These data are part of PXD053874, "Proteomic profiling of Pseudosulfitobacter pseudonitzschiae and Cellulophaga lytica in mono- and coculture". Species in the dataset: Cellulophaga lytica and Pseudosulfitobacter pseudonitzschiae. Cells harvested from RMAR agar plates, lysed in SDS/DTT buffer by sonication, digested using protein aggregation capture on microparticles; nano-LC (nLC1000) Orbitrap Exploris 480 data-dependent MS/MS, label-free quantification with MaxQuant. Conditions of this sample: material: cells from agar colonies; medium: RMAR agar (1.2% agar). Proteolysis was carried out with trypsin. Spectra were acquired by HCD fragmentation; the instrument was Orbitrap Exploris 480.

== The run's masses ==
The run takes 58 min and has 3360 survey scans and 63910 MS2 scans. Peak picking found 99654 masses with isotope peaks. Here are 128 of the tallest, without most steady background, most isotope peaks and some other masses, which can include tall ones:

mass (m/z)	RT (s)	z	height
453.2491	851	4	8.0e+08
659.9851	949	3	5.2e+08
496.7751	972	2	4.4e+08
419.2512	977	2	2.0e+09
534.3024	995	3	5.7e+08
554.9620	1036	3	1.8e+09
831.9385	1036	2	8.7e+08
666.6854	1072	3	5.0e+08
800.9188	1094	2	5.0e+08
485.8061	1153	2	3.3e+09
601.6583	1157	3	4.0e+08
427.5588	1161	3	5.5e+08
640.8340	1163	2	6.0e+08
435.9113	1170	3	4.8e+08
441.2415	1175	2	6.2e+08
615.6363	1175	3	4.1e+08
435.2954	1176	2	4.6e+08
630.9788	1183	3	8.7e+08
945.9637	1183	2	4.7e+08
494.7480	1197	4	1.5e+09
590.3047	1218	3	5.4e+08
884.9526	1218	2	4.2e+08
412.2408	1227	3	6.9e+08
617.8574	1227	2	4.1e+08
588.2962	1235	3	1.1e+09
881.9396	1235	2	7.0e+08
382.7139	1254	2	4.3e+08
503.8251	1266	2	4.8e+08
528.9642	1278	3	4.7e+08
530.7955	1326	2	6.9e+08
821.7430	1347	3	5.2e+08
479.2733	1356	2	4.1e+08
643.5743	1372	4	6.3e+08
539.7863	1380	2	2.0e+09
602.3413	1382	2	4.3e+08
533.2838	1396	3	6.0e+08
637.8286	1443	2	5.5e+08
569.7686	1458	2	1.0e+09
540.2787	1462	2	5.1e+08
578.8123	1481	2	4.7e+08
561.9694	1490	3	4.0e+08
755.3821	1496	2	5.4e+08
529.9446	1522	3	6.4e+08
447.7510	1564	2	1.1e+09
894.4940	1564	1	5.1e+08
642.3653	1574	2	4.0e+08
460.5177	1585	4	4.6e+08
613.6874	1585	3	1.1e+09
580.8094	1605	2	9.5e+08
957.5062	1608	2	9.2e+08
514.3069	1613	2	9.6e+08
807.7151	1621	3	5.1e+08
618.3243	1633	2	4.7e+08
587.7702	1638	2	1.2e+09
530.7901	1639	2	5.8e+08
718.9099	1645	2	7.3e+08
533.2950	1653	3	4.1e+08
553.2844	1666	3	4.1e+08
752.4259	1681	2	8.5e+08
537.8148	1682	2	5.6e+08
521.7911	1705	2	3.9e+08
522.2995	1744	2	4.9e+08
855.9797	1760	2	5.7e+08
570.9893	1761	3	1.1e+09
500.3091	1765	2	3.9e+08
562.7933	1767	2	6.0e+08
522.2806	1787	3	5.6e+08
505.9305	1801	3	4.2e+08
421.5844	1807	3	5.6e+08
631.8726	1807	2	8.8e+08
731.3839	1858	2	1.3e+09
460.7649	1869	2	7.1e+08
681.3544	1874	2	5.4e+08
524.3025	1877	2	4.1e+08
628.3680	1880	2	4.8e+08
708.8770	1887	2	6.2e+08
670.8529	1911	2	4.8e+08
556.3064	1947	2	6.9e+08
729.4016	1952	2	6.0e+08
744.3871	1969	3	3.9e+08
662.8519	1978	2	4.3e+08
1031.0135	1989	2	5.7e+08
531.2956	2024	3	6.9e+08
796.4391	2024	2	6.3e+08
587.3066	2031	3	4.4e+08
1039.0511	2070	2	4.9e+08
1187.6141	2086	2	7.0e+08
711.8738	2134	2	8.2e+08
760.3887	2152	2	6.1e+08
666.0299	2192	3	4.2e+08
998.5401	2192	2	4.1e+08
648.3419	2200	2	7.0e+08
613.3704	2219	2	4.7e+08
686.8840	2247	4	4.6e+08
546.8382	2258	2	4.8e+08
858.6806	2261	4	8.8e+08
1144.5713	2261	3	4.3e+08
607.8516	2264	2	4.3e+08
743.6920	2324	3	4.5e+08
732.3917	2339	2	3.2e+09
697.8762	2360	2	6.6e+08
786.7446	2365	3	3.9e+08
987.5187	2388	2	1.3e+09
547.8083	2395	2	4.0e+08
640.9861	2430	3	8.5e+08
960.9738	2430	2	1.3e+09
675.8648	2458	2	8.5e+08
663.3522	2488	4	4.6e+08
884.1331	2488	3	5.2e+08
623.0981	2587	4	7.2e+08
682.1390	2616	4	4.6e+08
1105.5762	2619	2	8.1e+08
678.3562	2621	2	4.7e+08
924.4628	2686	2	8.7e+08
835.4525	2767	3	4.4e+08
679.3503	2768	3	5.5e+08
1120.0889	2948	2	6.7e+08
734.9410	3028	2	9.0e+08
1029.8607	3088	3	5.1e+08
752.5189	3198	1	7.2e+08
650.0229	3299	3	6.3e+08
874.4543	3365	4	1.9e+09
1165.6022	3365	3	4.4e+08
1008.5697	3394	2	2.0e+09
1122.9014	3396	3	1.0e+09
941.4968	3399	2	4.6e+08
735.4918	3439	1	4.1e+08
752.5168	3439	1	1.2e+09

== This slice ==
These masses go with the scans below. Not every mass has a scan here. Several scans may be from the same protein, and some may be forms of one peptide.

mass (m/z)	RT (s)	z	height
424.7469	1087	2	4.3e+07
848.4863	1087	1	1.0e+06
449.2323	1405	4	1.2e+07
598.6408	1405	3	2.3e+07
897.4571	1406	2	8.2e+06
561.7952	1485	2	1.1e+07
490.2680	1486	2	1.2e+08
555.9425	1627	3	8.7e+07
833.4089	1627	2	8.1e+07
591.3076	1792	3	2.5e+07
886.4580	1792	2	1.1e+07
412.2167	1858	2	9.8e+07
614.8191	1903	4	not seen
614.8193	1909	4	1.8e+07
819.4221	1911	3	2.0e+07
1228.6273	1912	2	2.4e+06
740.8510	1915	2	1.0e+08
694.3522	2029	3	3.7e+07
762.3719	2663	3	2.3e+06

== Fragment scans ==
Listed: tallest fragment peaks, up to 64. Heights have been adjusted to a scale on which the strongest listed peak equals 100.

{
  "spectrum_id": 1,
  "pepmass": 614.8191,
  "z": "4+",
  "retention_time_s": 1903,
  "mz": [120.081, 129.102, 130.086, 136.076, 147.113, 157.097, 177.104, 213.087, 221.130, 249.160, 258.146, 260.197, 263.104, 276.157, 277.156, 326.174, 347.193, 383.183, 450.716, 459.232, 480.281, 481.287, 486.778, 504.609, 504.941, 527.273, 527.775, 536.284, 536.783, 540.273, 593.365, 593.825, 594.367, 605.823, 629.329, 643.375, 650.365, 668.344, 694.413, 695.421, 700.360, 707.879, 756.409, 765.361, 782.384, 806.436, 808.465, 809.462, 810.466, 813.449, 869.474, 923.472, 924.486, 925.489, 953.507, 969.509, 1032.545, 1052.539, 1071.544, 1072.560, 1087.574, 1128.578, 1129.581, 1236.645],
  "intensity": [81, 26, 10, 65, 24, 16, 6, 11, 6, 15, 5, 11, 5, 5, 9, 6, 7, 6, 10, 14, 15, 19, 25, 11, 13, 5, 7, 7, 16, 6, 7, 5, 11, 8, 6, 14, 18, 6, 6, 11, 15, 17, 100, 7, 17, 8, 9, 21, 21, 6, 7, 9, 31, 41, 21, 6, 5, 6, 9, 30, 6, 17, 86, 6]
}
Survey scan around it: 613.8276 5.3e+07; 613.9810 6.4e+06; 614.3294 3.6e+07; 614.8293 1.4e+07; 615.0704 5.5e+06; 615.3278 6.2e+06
Peak identities: 147.113 y1, 276.157 y2, 347.193 y3, 486.778 y8²⁺, 1087.574 y9, 593.825 y10²⁺, 650.365 y11²⁺, 707.879 y12²⁺, 756.409 y13²⁺, 504.609 y13³⁺, 668.344 b5, 782.384 b6, 129.102 y1-H2O, 130.086 y1-NH3, 258.146 y2-H2O, 765.361 b6-NH3, 383.183 b6-NH3²⁺, 221.130 a2, 213.087 internal-PD, 326.174 internal-PDI, 120.081 Imm-F, 136.076 Imm-Y, 504.941 y13³⁺ M+1
Suggested sequence: FTKYQNYPDIVDLRNEIAEK
Confidence: almost certain
Alternative assignments: none
Protein: Butyryl-CoA dehydrogenase (Celly_2543, F0RIL6)

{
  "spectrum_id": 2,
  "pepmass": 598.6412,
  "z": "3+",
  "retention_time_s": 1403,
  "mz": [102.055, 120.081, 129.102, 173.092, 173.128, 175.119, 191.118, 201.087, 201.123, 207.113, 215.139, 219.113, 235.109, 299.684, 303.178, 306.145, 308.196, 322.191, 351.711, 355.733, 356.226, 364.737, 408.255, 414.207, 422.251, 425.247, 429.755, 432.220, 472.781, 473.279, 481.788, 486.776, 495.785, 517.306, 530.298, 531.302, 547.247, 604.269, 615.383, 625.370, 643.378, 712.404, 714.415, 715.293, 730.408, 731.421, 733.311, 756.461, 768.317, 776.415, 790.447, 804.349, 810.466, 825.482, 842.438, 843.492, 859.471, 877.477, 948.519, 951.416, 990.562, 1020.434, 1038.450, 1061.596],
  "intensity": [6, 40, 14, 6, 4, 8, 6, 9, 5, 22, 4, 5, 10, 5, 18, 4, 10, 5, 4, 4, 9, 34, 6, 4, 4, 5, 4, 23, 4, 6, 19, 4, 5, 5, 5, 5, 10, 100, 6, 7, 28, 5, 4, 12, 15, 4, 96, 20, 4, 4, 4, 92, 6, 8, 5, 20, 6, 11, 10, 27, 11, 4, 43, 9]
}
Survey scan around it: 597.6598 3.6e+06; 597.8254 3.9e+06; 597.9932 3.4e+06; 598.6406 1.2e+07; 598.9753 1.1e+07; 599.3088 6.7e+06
Peak identities: 175.119 y1, 303.178 y2, 432.220 y3, 547.247 y4, 604.269 y5, 733.311 y6, 804.349 y7, 951.416 y8, 1038.450 y9, 530.298 b5, 643.378 b6, 322.191 b6²⁺, 756.461 b7, 843.492 b8, 422.251 b8²⁺, 990.562 b9, 495.785 b9²⁺, 1061.596 b10, 531.302 b10²⁺, 414.207 y3-H2O, 1020.434 y9-H2O, 425.247 b4-H2O, 625.370 b6-H2O, 825.482 b8-H2O, 486.776 b9-H2O²⁺, 615.383 a6, 173.092 internal-AE-CO, 173.128 internal-SI-CO, 191.118 internal-FA-CO, 201.087 internal-AE, 201.123 internal-SI, 207.113 internal-SF-CO, 219.113 internal-FA, 235.109 internal-SF, 306.145 internal-SFA, 102.055 Imm-E, 120.081 Imm-F
Suggested sequence: KGKESIISFAEGDEQR
Confidence: almost certain
Alternative assignments: none
Protein: Butyryl-CoA dehydrogenase (Celly_2543, F0RIL6)

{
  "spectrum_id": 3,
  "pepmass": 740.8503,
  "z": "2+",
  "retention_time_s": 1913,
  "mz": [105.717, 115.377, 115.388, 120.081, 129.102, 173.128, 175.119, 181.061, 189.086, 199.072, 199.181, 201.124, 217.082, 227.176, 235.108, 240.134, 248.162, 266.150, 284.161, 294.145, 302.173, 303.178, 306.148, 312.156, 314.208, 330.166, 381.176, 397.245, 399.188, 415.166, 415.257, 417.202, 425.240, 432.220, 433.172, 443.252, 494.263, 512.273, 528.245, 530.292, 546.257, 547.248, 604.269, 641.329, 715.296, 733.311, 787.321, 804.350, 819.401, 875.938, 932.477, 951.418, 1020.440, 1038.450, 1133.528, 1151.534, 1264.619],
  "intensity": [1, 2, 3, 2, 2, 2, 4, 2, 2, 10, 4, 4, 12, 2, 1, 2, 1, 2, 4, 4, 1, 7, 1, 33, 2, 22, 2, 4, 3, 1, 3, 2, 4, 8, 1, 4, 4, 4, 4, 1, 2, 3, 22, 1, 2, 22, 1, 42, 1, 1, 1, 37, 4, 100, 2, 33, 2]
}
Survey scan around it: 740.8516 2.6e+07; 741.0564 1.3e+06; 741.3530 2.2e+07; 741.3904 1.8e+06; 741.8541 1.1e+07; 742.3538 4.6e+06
Relative to scan 2, the neutral mass is about 313.22 Da lighter. Shared peaks include scan 2's y2, y3, y4, y5, y6, y7, y8 and y9. Shifted by that mass: that scan's b5 to 217.082 (b2 here), b6 to 330.166 (b3 here), b7 to 443.252 (b4 here).
Peak identities: 175.119 y1, 303.178 y2, 432.220 y3, 547.248 y4, 604.269 y5, 733.311 y6, 804.350 y7, 951.418 y8, 1038.450 y9, 1151.534 y10, 1264.619 y11, 217.082 b2, 330.166 b3, 443.252 b4, 715.296 y6-H2O, 787.321 y7-NH3, 1020.440 y9-H2O, 1133.528 y10-H2O, 199.072 b2-H2O, 312.156 b3-H2O, 425.240 b4-H2O, 512.273 b5-H2O, 189.086 a2, 302.173 a3, 415.257 a4, 173.128 internal-SI-CO, 199.181 internal-II-CO, 201.124 internal-SI, 227.176 internal-II, 235.108 internal-SF, 314.208 internal-SII, 120.081 Imm-F
Suggested sequence: ESIISFAEGDEQR
Confidence: almost certain
Alternative assignments: none
Protein: Butyryl-CoA dehydrogenase (Celly_2543, F0RIL6)

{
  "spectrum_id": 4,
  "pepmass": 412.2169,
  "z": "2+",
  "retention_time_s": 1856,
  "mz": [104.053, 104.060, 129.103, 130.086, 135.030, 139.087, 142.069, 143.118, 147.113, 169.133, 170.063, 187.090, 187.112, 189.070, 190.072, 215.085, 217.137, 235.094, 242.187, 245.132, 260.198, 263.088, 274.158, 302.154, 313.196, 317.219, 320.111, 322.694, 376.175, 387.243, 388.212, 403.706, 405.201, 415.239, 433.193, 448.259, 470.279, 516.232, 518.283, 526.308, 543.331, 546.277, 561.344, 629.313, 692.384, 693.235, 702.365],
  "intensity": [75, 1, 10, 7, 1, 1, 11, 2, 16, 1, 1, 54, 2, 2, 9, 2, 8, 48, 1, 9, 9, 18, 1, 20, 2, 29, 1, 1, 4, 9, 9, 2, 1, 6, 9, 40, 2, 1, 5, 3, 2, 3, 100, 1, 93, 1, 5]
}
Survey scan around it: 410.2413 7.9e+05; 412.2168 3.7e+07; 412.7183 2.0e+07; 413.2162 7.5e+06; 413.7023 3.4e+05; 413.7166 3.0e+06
Peak identities: 147.113 y1, 260.198 y2, 317.219 y3, 448.259 y4, 561.344 y5, 692.384 y6, 263.088 b2, 376.175 b3, 129.103 y1-H2O, 130.086 y1-NH3, 242.187 y2-H2O, 235.094 a2, 403.706 parent-NH3²⁺, 189.070 internal-MG, 217.137 internal-ML-CO, 245.132 internal-ML, 302.154 internal-LMG, 415.239 internal-LMGL, 433.193 internal-MLMG, 104.053 Imm-M
Suggested sequence: MMLMGLK
Confidence: almost certain
Alternative assignments: none
Protein: Butyryl-CoA dehydrogenase (Celly_2543, F0RIL6)

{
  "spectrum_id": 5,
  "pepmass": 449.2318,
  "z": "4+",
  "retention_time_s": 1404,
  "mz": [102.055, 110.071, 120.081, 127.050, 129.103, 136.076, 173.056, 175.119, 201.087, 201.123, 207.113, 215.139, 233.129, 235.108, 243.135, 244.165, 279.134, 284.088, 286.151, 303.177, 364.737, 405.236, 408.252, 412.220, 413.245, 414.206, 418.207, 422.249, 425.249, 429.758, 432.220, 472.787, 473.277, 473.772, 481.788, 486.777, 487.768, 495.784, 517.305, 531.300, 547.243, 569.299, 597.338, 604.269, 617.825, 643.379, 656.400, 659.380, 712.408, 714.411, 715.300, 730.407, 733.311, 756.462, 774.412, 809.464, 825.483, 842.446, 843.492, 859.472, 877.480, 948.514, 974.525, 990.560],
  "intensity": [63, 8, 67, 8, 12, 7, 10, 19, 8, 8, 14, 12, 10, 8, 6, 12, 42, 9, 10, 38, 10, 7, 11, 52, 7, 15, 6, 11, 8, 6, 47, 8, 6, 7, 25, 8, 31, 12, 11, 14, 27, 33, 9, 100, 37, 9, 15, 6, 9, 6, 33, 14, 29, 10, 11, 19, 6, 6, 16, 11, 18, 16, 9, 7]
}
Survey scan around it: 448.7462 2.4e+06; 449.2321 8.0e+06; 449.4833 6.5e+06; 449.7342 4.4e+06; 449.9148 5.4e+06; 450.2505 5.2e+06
The same neutral mass as scan 2, in a different charge state and at about the same time. Shared peaks include scan 2's b9²⁺, b10²⁺, y1, y2, y3, y4, y5 and y6.
Peak identities: 175.119 y1, 303.177 y2, 432.220 y3, 547.243 y4, 604.269 y5, 733.311 y6, 643.379 b6, 756.462 b7, 843.492 b8, 422.249 b8²⁺, 990.560 b9, 495.784 b9²⁺, 531.300 b10²⁺, 286.151 y2-NH3, 414.206 y3-H2O, 715.300 y6-H2O, 425.249 b4-H2O, 825.483 b8-H2O, 413.245 b8-H2O²⁺, 486.777 b9-H2O²⁺, 173.056 internal-GD, 201.087 internal-AE, 201.123 internal-SI, 207.113 internal-SF-CO, 235.108 internal-SF, 102.055 Imm-E, 120.081 Imm-F
Suggested sequence: KGKESIISFAEGDEQR
Confidence: almost certain
Alternative assignments: none
Protein: Butyryl-CoA dehydrogenase (Celly_2543, F0RIL6)

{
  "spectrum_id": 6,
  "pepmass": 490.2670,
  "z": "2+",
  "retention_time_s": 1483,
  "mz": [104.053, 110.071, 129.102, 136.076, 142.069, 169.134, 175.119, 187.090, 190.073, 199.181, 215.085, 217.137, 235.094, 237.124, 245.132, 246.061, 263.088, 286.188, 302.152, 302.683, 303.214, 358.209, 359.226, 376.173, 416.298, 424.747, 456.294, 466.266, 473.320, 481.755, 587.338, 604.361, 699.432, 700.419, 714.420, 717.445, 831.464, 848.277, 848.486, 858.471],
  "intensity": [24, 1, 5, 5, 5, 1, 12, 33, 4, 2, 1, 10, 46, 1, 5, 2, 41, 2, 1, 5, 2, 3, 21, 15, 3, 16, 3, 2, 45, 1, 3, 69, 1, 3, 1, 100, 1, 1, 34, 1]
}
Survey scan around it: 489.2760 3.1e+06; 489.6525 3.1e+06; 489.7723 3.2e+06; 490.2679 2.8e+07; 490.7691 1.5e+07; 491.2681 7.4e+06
Compared with scan 4, this peptide measures about 156.10 Da heavier. The peaks in common include scan 4's b2 and b3. Shifted by that mass: that scan's y1 to 303.214 (y2 here), y2 to 416.298 (y3 here), y3 to 473.320 (y4 here), y4 to 604.361 (y5 here), y5 to 717.445 (y6 here).
Peak identities: 175.119 y1, 303.214 y2, 416.298 y3, 473.320 y4, 604.361 y5, 302.683 y5²⁺, 717.445 y6, 359.226 y6²⁺, 848.486 y7, 424.747 y7²⁺, 263.088 b2, 376.173 b3, 286.188 y2-NH3, 456.294 y4-NH3, 587.338 y5-NH3, 700.419 y6-NH3, 831.464 y7-NH3, 235.094 a2, 481.755 parent-NH3²⁺, 217.137 internal-ML-CO, 245.132 internal-ML, 302.152 internal-LMG, 104.053 Imm-M
Suggested sequence: MMLMGLKR
Confidence: almost certain
Alternative assignments: none
Protein: Butyryl-CoA dehydrogenase (Celly_2543, F0RIL6)

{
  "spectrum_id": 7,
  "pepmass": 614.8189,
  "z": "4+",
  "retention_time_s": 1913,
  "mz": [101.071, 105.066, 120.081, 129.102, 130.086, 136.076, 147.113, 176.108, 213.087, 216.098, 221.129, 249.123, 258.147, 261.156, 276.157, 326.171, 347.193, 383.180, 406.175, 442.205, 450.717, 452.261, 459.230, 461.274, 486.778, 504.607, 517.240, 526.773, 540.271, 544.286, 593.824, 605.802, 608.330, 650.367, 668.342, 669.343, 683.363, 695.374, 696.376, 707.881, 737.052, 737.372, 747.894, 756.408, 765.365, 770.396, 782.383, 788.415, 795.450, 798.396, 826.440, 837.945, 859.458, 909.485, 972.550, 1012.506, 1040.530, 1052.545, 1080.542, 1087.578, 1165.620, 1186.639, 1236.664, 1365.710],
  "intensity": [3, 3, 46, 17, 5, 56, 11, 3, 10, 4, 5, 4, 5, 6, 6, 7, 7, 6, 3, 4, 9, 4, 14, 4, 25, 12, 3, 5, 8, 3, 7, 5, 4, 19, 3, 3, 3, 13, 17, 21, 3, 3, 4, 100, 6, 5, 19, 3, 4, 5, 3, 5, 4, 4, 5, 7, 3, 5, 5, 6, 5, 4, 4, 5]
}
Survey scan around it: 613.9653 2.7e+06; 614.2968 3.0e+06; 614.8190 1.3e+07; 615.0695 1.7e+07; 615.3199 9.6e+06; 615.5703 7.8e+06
The same precursor as scan 1 and at about the same time. Shared peaks include that scan's y3, y8²⁺, y9, y10²⁺, y11²⁺, y12²⁺, y13²⁺ and y13³⁺.
Peak identities: 147.113 y1, 276.157 y2, 347.193 y3, 859.458 y7, 972.550 y8, 486.778 y8²⁺, 1087.578 y9, 544.286 y9²⁺, 1186.639 y10, 593.824 y10²⁺, 650.367 y11²⁺, 707.881 y12²⁺, 756.408 y13²⁺, 504.607 y13³⁺, 837.945 y14²⁺, 1040.530 y17²⁺, 770.396 y19³⁺, 249.123 b2, 668.342 b5, 782.383 b6, 129.102 y1-H2O, 130.086 y1-NH3, 258.147 y2-H2O, 747.894 y13-NH3²⁺, 765.365 b6-NH3, 383.180 b6-NH3²⁺, 221.129 a2, 213.087 internal-PD, 326.171 internal-PDI, 406.175 internal-YQN, 101.071 Imm-Q, 120.081 Imm-F, 136.076 Imm-Y
Suggested sequence: FTKYQNYPDIVDLRNEIAEK
Confidence: almost certain
Alternative assignments: none
Protein: Butyryl-CoA dehydrogenase (Celly_2543, F0RIL6)

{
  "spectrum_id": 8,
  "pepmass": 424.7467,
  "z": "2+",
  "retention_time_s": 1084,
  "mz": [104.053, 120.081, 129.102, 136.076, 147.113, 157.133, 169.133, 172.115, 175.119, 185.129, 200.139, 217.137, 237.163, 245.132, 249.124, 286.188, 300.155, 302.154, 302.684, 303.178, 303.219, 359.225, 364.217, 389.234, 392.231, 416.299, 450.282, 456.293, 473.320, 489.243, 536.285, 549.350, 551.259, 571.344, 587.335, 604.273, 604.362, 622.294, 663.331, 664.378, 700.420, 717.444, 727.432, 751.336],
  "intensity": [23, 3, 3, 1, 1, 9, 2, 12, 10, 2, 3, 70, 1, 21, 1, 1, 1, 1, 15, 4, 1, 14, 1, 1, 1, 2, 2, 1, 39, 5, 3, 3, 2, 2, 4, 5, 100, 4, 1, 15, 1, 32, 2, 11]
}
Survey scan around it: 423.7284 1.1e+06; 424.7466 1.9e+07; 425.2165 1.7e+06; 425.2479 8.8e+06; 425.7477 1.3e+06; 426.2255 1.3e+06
Compared with scan 6, this peptide measures about 131.04 Da lighter. Recurring here: that scan's y1, y3, y4, y5, y5²⁺, y6 and y6²⁺. Moved by the same mass: that scan's b3 to 245.132 (b2 here).
Peak identities: 175.119 y1, 416.299 y3, 473.320 y4, 237.163 y4²⁺, 604.362 y5, 302.684 y5²⁺, 717.444 y6, 359.225 y6²⁺, 245.132 b2, 286.188 y2-NH3, 456.293 y4-NH3, 587.335 y5-NH3, 700.420 y6-NH3, 217.137 a2, 302.154 internal-LMG, 104.053 Imm-M
Suggested sequence: MLMGLKR
Confidence: almost certain
Alternative assignments: none
Protein: Butyryl-CoA dehydrogenase (Celly_2543, F0RIL6)

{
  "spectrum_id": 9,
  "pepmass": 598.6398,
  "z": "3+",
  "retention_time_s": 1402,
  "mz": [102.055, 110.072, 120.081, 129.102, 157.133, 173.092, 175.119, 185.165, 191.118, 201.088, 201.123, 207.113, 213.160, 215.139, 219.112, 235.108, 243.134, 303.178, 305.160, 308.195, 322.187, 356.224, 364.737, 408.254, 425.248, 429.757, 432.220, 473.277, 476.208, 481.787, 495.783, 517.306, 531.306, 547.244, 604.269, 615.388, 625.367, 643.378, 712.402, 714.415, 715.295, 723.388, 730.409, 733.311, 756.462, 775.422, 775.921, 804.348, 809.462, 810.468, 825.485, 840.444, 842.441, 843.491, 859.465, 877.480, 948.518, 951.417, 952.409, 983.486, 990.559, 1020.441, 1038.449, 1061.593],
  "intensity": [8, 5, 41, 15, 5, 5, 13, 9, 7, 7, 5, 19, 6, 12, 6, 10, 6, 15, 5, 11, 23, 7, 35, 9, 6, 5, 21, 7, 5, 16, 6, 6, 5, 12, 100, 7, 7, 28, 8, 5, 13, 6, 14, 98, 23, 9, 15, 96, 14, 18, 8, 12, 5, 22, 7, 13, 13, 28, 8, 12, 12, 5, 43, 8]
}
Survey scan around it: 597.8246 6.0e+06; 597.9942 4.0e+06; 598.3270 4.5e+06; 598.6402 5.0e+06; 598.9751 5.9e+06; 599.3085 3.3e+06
Same neutral mass as scan 5, at another charge and at about the same time. Recurring here: scan 5's b9²⁺, b10²⁺, y1, y2, y3, y4, y5 and y6.
Peak identities: 175.119 y1, 303.178 y2, 432.220 y3, 547.244 y4, 604.269 y5, 733.311 y6, 804.348 y7, 951.417 y8, 476.208 y8²⁺, 1038.449 y9, 643.378 b6, 756.462 b7, 843.491 b8, 990.559 b9, 495.783 b9²⁺, 1061.593 b10, 531.306 b10²⁺, 715.295 y6-H2O, 1020.441 y9-H2O, 425.248 b4-H2O, 625.367 b6-H2O, 825.485 b8-H2O, 173.092 internal-AE-CO, 191.118 internal-FA-CO, 201.088 internal-AE, 201.123 internal-SI, 207.113 internal-SF-CO, 219.112 internal-FA, 235.108 internal-SF, 102.055 Imm-E, 120.081 Imm-F
Suggested sequence: KGKESIISFAEGDEQR
Confidence: almost certain
Alternative assignments: none
Protein: Butyryl-CoA dehydrogenase (Celly_2543, F0RIL6)

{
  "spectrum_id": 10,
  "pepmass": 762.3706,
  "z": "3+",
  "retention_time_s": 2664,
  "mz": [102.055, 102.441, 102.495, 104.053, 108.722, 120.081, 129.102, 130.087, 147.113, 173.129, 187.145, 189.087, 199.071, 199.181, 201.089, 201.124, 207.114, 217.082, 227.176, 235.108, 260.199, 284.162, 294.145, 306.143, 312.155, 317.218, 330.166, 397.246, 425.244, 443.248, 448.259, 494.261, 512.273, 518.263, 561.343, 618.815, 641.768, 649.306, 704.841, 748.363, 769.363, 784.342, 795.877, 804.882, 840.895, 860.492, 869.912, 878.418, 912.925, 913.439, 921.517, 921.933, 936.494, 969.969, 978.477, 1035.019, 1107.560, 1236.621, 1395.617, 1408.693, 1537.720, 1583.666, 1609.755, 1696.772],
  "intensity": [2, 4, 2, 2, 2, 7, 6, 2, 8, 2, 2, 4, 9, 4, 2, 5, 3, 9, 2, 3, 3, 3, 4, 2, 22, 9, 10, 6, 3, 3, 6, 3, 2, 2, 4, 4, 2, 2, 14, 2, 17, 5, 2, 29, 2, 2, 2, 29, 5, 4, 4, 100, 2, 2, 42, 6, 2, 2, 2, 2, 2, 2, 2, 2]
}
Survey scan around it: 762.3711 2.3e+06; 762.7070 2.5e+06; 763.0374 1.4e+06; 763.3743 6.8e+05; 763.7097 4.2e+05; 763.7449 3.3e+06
Compared with scan 3, this peptide measures about 804.40 Da heavier. The peaks in common include scan 3's b2, b3 and b4. Moved by the same mass: scan 3's y3 to 1236.621 (y10 here), y6 to 1537.720 (y13 here).
Peak identities: 147.113 y1, 260.199 y2, 317.218 y3, 448.259 y4, 561.343 y5, 1236.621 y10, 618.815 y10²⁺, 704.841 y12²⁺, 1537.720 y13, 769.363 y13²⁺, 804.882 y14²⁺, 878.418 y15²⁺, 921.933 y16²⁺, 978.477 y17²⁺, 1035.019 y18²⁺, 217.082 b2, 330.166 b3, 443.248 b4, 129.102 y1-H2O, 130.087 y1-NH3, 795.877 y14-H2O²⁺, 912.925 y16-H2O²⁺, 969.969 y17-NH3²⁺, 199.071 b2-H2O, 312.155 b3-H2O, 425.244 b4-H2O, 512.273 b5-H2O, 102.055 a1, 189.087 a2, 173.129 internal-SI-CO, 199.181 internal-II-CO, 201.089 internal-AE, 201.124 internal-SI, 207.114 internal-SF-CO, 227.176 internal-II, 235.108 internal-SF, 306.143 internal-SFA, 104.053 Imm-M, 120.081 Imm-F
Suggested sequence: ESIISFAEGDEQRMMLMGLK
Confidence: almost certain
Alternative assignments: none
Protein: Butyryl-CoA dehydrogenase (Celly_2543, F0RIL6)

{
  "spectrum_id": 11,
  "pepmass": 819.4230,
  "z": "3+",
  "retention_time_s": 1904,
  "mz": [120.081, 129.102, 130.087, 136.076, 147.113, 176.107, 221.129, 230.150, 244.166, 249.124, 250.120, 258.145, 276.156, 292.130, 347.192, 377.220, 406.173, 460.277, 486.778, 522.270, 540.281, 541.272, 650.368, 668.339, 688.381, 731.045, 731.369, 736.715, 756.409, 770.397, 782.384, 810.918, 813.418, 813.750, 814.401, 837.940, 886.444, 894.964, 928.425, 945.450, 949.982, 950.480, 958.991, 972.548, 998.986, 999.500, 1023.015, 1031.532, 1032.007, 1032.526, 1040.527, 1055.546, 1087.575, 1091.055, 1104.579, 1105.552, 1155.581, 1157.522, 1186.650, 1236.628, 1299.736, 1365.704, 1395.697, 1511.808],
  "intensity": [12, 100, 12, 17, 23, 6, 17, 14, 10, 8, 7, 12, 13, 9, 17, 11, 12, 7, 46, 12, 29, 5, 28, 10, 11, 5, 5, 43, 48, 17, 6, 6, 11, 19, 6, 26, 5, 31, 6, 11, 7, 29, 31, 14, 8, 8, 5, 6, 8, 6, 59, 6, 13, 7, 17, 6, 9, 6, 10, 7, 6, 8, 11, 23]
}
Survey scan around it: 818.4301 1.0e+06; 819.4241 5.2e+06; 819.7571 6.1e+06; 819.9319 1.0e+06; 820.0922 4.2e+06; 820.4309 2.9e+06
Same neutral mass as scan 1, in a different charge state and at about the same time. Shared peaks include that scan's b6, y1, y2, y3, y8²⁺, y9, y11²⁺ and y13²⁺.
Peak identities: 147.113 y1, 276.156 y2, 347.192 y3, 460.277 y4, 972.548 y8, 486.778 y8²⁺, 1087.575 y9, 1186.650 y10, 1299.736 y11, 650.368 y11²⁺, 1511.808 y13, 756.409 y13²⁺, 837.940 y14²⁺, 894.964 y15²⁺, 958.991 y16²⁺, 1040.527 y17²⁺, 1104.579 y18²⁺, 736.715 y18³⁺, 770.397 y19³⁺, 249.124 b2, 377.220 b3, 540.281 b4, 668.339 b5, 782.384 b6, 945.450 b7, 1157.522 b9, 998.986 b16²⁺, 1055.546 b17²⁺, 1091.055 b18²⁺, 1155.581 b19²⁺, 129.102 y1-H2O, 130.087 y1-NH3, 258.145 y2-H2O, 886.444 y15-NH3²⁺, 949.982 y16-H2O²⁺, 950.480 y16-NH3²⁺, 1032.007 y17-NH3²⁺, 522.270 b4-H2O, 928.425 b7-NH3, 221.129 a2, 813.418 parent-H2O³⁺, 813.750 parent-NH3³⁺, 230.150 internal-TK, 292.130 internal-YQ, 406.173 internal-YQN, 120.081 Imm-F, 136.076 Imm-Y
Suggested sequence: FTKYQNYPDIVDLRNEIAEK
Confidence: almost certain
Alternative assignments: none
Protein: Butyryl-CoA dehydrogenase (Celly_2543, F0RIL6)

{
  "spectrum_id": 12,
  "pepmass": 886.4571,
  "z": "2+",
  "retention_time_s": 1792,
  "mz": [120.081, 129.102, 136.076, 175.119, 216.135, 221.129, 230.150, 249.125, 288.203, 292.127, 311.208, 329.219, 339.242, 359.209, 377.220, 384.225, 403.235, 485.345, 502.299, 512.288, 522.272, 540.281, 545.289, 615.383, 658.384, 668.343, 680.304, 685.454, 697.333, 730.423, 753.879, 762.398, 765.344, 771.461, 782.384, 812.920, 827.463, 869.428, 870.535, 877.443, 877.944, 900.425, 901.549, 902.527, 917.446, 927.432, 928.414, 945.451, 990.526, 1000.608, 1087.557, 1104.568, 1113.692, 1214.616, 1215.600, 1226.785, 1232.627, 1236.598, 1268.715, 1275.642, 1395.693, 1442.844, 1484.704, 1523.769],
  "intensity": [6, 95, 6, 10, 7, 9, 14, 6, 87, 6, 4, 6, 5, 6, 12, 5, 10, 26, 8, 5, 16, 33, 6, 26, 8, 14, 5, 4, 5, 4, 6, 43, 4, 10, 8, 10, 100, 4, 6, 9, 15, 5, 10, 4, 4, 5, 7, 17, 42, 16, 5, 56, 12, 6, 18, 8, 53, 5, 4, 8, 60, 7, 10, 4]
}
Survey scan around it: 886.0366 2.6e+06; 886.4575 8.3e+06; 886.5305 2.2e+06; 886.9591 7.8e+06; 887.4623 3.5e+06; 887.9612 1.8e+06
Relative to scan 7, this peptide measures about 684.35 Da lighter. The peaks in common include that scan's b2, b5 and b6. Shifted by that mass: scan 7's y8 to 288.203 (y2 here), y10 to 502.299 (y4 here).
Peak identities: 175.119 y1, 288.203 y2, 502.299 y4, 615.383 y5, 827.463 y7, 990.526 y8, 1104.568 y9, 1232.627 y10, 1395.693 y11, 762.398 y12²⁺, 812.920 y13²⁺, 249.125 b2, 377.220 b3, 540.281 b4, 668.343 b5, 782.384 b6, 945.451 b7, 1484.704 b12, 1214.616 y10-H2O, 1215.600 y10-NH3, 753.879 y12-NH3²⁺, 359.209 b3-H2O, 522.272 b4-H2O, 927.432 b7-H2O, 928.414 b7-NH3, 221.129 a2, 512.288 a4, 877.443 parent-H2O²⁺, 877.944 parent-NH3²⁺, 230.150 internal-TK, 292.127 internal-YQ, 120.081 Imm-F, 136.076 Imm-Y
Suggested sequence: FTKYQNYPDIVDLR
Confidence: almost certain
Alternative assignments: none
Protein: Butyryl-CoA dehydrogenase (Celly_2543, F0RIL6)

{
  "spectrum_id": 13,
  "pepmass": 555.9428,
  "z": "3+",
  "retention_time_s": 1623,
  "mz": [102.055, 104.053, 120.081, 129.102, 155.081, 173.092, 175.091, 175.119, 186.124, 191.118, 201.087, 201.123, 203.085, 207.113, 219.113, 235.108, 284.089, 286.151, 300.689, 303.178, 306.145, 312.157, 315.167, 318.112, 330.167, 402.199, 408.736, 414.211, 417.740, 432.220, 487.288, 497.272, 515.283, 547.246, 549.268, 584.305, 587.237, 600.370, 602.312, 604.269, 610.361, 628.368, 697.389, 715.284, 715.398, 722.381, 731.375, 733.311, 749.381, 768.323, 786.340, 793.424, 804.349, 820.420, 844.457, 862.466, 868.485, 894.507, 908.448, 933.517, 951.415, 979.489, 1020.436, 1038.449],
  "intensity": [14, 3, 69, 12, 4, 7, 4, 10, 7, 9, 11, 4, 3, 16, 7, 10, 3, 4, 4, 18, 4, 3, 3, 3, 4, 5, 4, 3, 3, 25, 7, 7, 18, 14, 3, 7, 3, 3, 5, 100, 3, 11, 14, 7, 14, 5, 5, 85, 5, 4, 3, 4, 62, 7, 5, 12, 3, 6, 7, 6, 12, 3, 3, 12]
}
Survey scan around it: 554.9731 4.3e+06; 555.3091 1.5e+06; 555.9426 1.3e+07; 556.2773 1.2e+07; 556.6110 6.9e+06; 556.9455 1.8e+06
Against scan 9, the neutral mass is about 128.09 Da lighter. Recurring here: that scan's y2, y3, y4, y5, y6, y7, y8 and y9. Moved by the same mass: scan 9's b6 to 515.283 (b5 here), b7 to 628.368 (b6 here), b8 to 715.398 (b7 here), b9 to 862.466 (b8 here).
Peak identities: 175.119 y1, 303.178 y2, 432.220 y3, 547.246 y4, 604.269 y5, 733.311 y6, 804.349 y7, 951.415 y8, 1038.449 y9, 186.124 b2, 315.167 b3, 402.199 b4, 515.283 b5, 628.368 b6, 715.398 b7, 862.466 b8, 286.151 y2-NH3, 414.211 y3-H2O, 587.237 y5-NH3, 786.340 y7-H2O, 1020.436 y9-H2O, 497.272 b5-H2O, 610.361 b6-H2O, 697.389 b7-H2O, 844.457 b8-H2O, 487.288 a5, 600.370 a6, 173.092 internal-AE-CO, 191.118 internal-FA-CO, 201.087 internal-AE, 201.123 internal-SI, 207.113 internal-SF-CO, 219.113 internal-FA, 235.108 internal-SF, 306.145 internal-SFA, 312.157 internal-ESI-H2O, 330.167 internal-ESI, 102.055 Imm-E, 120.081 Imm-F
Suggested sequence: GKESIISFAEGDEQR
Confidence: almost certain
Alternative assignments: none
Protein: Butyryl-CoA dehydrogenase (Celly_2543, F0RIL6)

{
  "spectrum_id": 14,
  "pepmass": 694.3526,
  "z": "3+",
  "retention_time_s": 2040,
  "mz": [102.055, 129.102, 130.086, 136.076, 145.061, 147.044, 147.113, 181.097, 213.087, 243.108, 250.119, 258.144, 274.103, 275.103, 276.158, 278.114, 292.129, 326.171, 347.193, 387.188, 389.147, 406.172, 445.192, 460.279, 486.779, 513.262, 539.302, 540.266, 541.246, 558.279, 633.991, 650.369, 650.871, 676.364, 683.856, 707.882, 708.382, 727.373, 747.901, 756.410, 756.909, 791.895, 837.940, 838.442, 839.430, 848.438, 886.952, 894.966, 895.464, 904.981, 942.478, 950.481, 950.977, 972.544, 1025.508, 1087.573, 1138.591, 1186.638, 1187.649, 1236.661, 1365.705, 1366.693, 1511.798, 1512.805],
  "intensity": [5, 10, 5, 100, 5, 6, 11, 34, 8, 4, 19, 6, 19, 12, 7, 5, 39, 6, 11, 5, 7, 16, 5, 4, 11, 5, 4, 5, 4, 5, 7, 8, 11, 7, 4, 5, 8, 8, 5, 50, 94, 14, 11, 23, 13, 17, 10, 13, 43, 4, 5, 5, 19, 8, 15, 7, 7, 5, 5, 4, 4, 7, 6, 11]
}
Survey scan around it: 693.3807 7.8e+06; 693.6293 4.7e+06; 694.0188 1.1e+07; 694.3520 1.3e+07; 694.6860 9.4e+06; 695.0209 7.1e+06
Peak identities: 147.113 y1, 276.158 y2, 347.193 y3, 460.279 y4, 972.544 y8, 486.779 y8²⁺, 1087.573 y9, 1186.638 y10, 650.369 y11²⁺, 707.882 y12²⁺, 1511.798 y13, 756.410 y13²⁺, 837.940 y14²⁺, 894.966 y15²⁺, 292.129 b2, 406.172 b3, 129.102 y1-H2O, 130.086 y1-NH3, 258.144 y2-H2O, 747.901 y13-NH3²⁺, 950.481 y16-NH3²⁺, 275.103 b2-NH3, 389.147 b3-NH3, 213.087 internal-PD, 243.108 internal-QN, 250.119 internal-NY-CO, 278.114 internal-NY, 326.171 internal-PDI, 540.266 internal-PDIVD, 102.055 Imm-E, 136.076 Imm-Y, 650.871 y11²⁺ M+1, 708.382 y12²⁺ M+1, 756.909 y13²⁺ M+1, 838.442 y14²⁺ M+1, 895.464 y15²⁺ M+1, 950.977 y16-NH3²⁺ M+1, 1187.649 y10 M+1, 1512.805 y13 M+1
Suggested sequence: YQNYPDIVDLRNEIAEK at M+1
Confidence: almost certain
Alternative assignments: none
Protein: Butyryl-CoA dehydrogenase (Celly_2543, F0RIL6)

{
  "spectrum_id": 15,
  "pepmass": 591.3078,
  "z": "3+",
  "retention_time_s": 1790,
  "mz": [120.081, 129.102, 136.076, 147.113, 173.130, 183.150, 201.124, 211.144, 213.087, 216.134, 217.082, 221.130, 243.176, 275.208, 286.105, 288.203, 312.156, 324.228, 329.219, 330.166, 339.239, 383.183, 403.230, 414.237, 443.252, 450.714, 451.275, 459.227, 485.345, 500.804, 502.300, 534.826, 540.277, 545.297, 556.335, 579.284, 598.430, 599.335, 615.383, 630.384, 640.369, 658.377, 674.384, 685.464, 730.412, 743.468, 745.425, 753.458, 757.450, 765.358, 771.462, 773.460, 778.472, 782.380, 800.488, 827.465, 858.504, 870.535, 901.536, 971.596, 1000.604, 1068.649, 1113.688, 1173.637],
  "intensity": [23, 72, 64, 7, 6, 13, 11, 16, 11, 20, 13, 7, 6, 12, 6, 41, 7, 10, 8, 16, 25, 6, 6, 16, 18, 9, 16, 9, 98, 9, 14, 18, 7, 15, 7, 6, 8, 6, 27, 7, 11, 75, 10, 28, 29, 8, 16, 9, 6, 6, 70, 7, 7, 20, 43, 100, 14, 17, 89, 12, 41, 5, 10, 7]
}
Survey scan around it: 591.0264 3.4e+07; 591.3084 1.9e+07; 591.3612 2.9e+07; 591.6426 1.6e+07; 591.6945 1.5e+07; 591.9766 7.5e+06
The same neutral mass as scan 12, at another charge and at about the same time. Shared peaks include scan 12's b4, b6, y2, y4, y5 and y7.
Peak identities: 288.203 y2, 403.230 y3, 502.300 y4, 615.383 y5, 730.412 y6, 827.465 y7, 414.237 y7²⁺, 540.277 b4, 782.380 b6, 765.358 b6-NH3, 383.183 b6-NH3²⁺, 221.130 a2, 120.081 Imm-F, 136.076 Imm-Y
Suggested sequence: FTKYQNYPDIVDLR
Confidence: almost certain
Alternative assignments: none
Protein: Butyryl-CoA dehydrogenase (Celly_2543, F0RIL6)
Likely co-fragmented peptide: SKLSELIVTDSIPLKK, charge 3, m/z 591.03; its peaks: 147.113 y1, 216.134 b2, 275.208 y2, 329.219 b3, 485.345 y4, 545.297 b5, 598.430 y5, 658.377 b6, 685.464 y6, 771.462 b7, 800.488 y7, 870.535 b8, 901.536 y8, 1000.604 y9, 1113.688 y10, 1173.637 b11

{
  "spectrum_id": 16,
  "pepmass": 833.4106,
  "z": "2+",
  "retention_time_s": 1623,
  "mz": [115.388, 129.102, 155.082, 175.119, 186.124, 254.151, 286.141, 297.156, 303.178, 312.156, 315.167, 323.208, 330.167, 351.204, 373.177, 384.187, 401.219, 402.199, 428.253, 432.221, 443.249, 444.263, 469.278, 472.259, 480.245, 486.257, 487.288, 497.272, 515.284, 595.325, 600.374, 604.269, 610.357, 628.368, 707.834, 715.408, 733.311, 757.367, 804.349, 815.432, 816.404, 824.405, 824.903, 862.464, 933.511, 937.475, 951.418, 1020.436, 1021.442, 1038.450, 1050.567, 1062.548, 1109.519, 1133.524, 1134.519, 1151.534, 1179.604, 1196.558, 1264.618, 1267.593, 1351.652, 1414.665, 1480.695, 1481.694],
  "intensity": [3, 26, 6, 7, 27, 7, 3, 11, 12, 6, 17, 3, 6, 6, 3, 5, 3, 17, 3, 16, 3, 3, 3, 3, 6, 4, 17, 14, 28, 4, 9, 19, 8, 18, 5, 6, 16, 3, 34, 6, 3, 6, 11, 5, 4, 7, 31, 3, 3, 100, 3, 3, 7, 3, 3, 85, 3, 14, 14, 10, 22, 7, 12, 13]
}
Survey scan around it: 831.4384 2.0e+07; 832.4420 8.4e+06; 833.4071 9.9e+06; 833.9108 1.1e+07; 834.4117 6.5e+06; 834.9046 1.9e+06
The same neutral mass as scan 13, in a different charge state and at about the same time. Shared peaks include scan 13's y1, y2, y3, y5, y6, y7, y8 and y9.
Peak identities: 175.119 y1, 303.178 y2, 432.221 y3, 604.269 y5, 733.311 y6, 804.349 y7, 951.418 y8, 1038.450 y9, 1151.534 y10, 1264.618 y11, 1351.652 y12, 1480.695 y13, 186.124 b2, 315.167 b3, 402.199 b4, 515.284 b5, 628.368 b6, 862.464 b8, 933.511 b9, 1062.548 b10, 1020.436 y9-H2O, 1133.524 y10-H2O, 297.156 b3-H2O, 384.187 b4-H2O, 497.272 b5-H2O, 610.357 b6-H2O, 487.288 a5, 600.374 a6, 824.405 parent-H2O²⁺, 824.903 parent-NH3²⁺, 312.156 internal-ESI-H2O, 330.167 internal-ESI, 443.249 internal-ESII, 1021.442 y9-H2O M+1, 1134.519 y10-H2O M+1, 1481.694 y13 M+1
Suggested sequence: GKESIISFAEGDEQR
Confidence: almost certain
Alternative assignments: none
Protein: Butyryl-CoA dehydrogenase (Celly_2543, F0RIL6)

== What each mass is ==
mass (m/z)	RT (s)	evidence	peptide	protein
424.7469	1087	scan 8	MLMGLKR	Butyryl-CoA dehydrogenase (F0RIL6)
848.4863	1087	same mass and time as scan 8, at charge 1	MLMGLKR	Butyryl-CoA dehydrogenase (F0RIL6)
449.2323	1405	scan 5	KGKESIISFAEGDEQR	Butyryl-CoA dehydrogenase (F0RIL6)
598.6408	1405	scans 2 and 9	KGKESIISFAEGDEQR	Butyryl-CoA dehydrogenase (F0RIL6)
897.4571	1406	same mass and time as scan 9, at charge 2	KGKESIISFAEGDEQR	Butyryl-CoA dehydrogenase (F0RIL6)
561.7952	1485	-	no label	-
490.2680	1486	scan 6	MMLMGLKR	Butyryl-CoA dehydrogenase (F0RIL6)
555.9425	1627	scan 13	GKESIISFAEGDEQR	Butyryl-CoA dehydrogenase (F0RIL6)
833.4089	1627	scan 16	GKESIISFAEGDEQR	Butyryl-CoA dehydrogenase (F0RIL6)
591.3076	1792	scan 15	FTKYQNYPDIVDLR	Butyryl-CoA dehydrogenase (F0RIL6)
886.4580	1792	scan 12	FTKYQNYPDIVDLR	Butyryl-CoA dehydrogenase (F0RIL6)
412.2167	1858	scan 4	MMLMGLK	Butyryl-CoA dehydrogenase (F0RIL6)
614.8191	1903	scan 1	FTKYQNYPDIVDLRNEIAEK	Butyryl-CoA dehydrogenase (F0RIL6)
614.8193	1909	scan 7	FTKYQNYPDIVDLRNEIAEK	Butyryl-CoA dehydrogenase (F0RIL6)
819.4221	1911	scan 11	FTKYQNYPDIVDLRNEIAEK	Butyryl-CoA dehydrogenase (F0RIL6)
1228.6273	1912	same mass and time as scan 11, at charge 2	FTKYQNYPDIVDLRNEIAEK	Butyryl-CoA dehydrogenase (F0RIL6)
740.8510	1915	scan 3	ESIISFAEGDEQR	Butyryl-CoA dehydrogenase (F0RIL6)
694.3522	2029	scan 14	YQNYPDIVDLRNEIAEK at M+1	Butyryl-CoA dehydrogenase (F0RIL6)
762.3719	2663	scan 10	ESIISFAEGDEQRMMLMGLK	Butyryl-CoA dehydrogenase (F0RIL6)

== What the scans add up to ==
- Scans 1, 2, 3, 4, 5, 6, 7, 8, 9, 10, 11, 12, 13, 14, 15 and 16: 10 peptides of Butyryl-CoA dehydrogenase (Celly_2543, F0RIL6). These scans cover residues 550-593 of its 602 residues.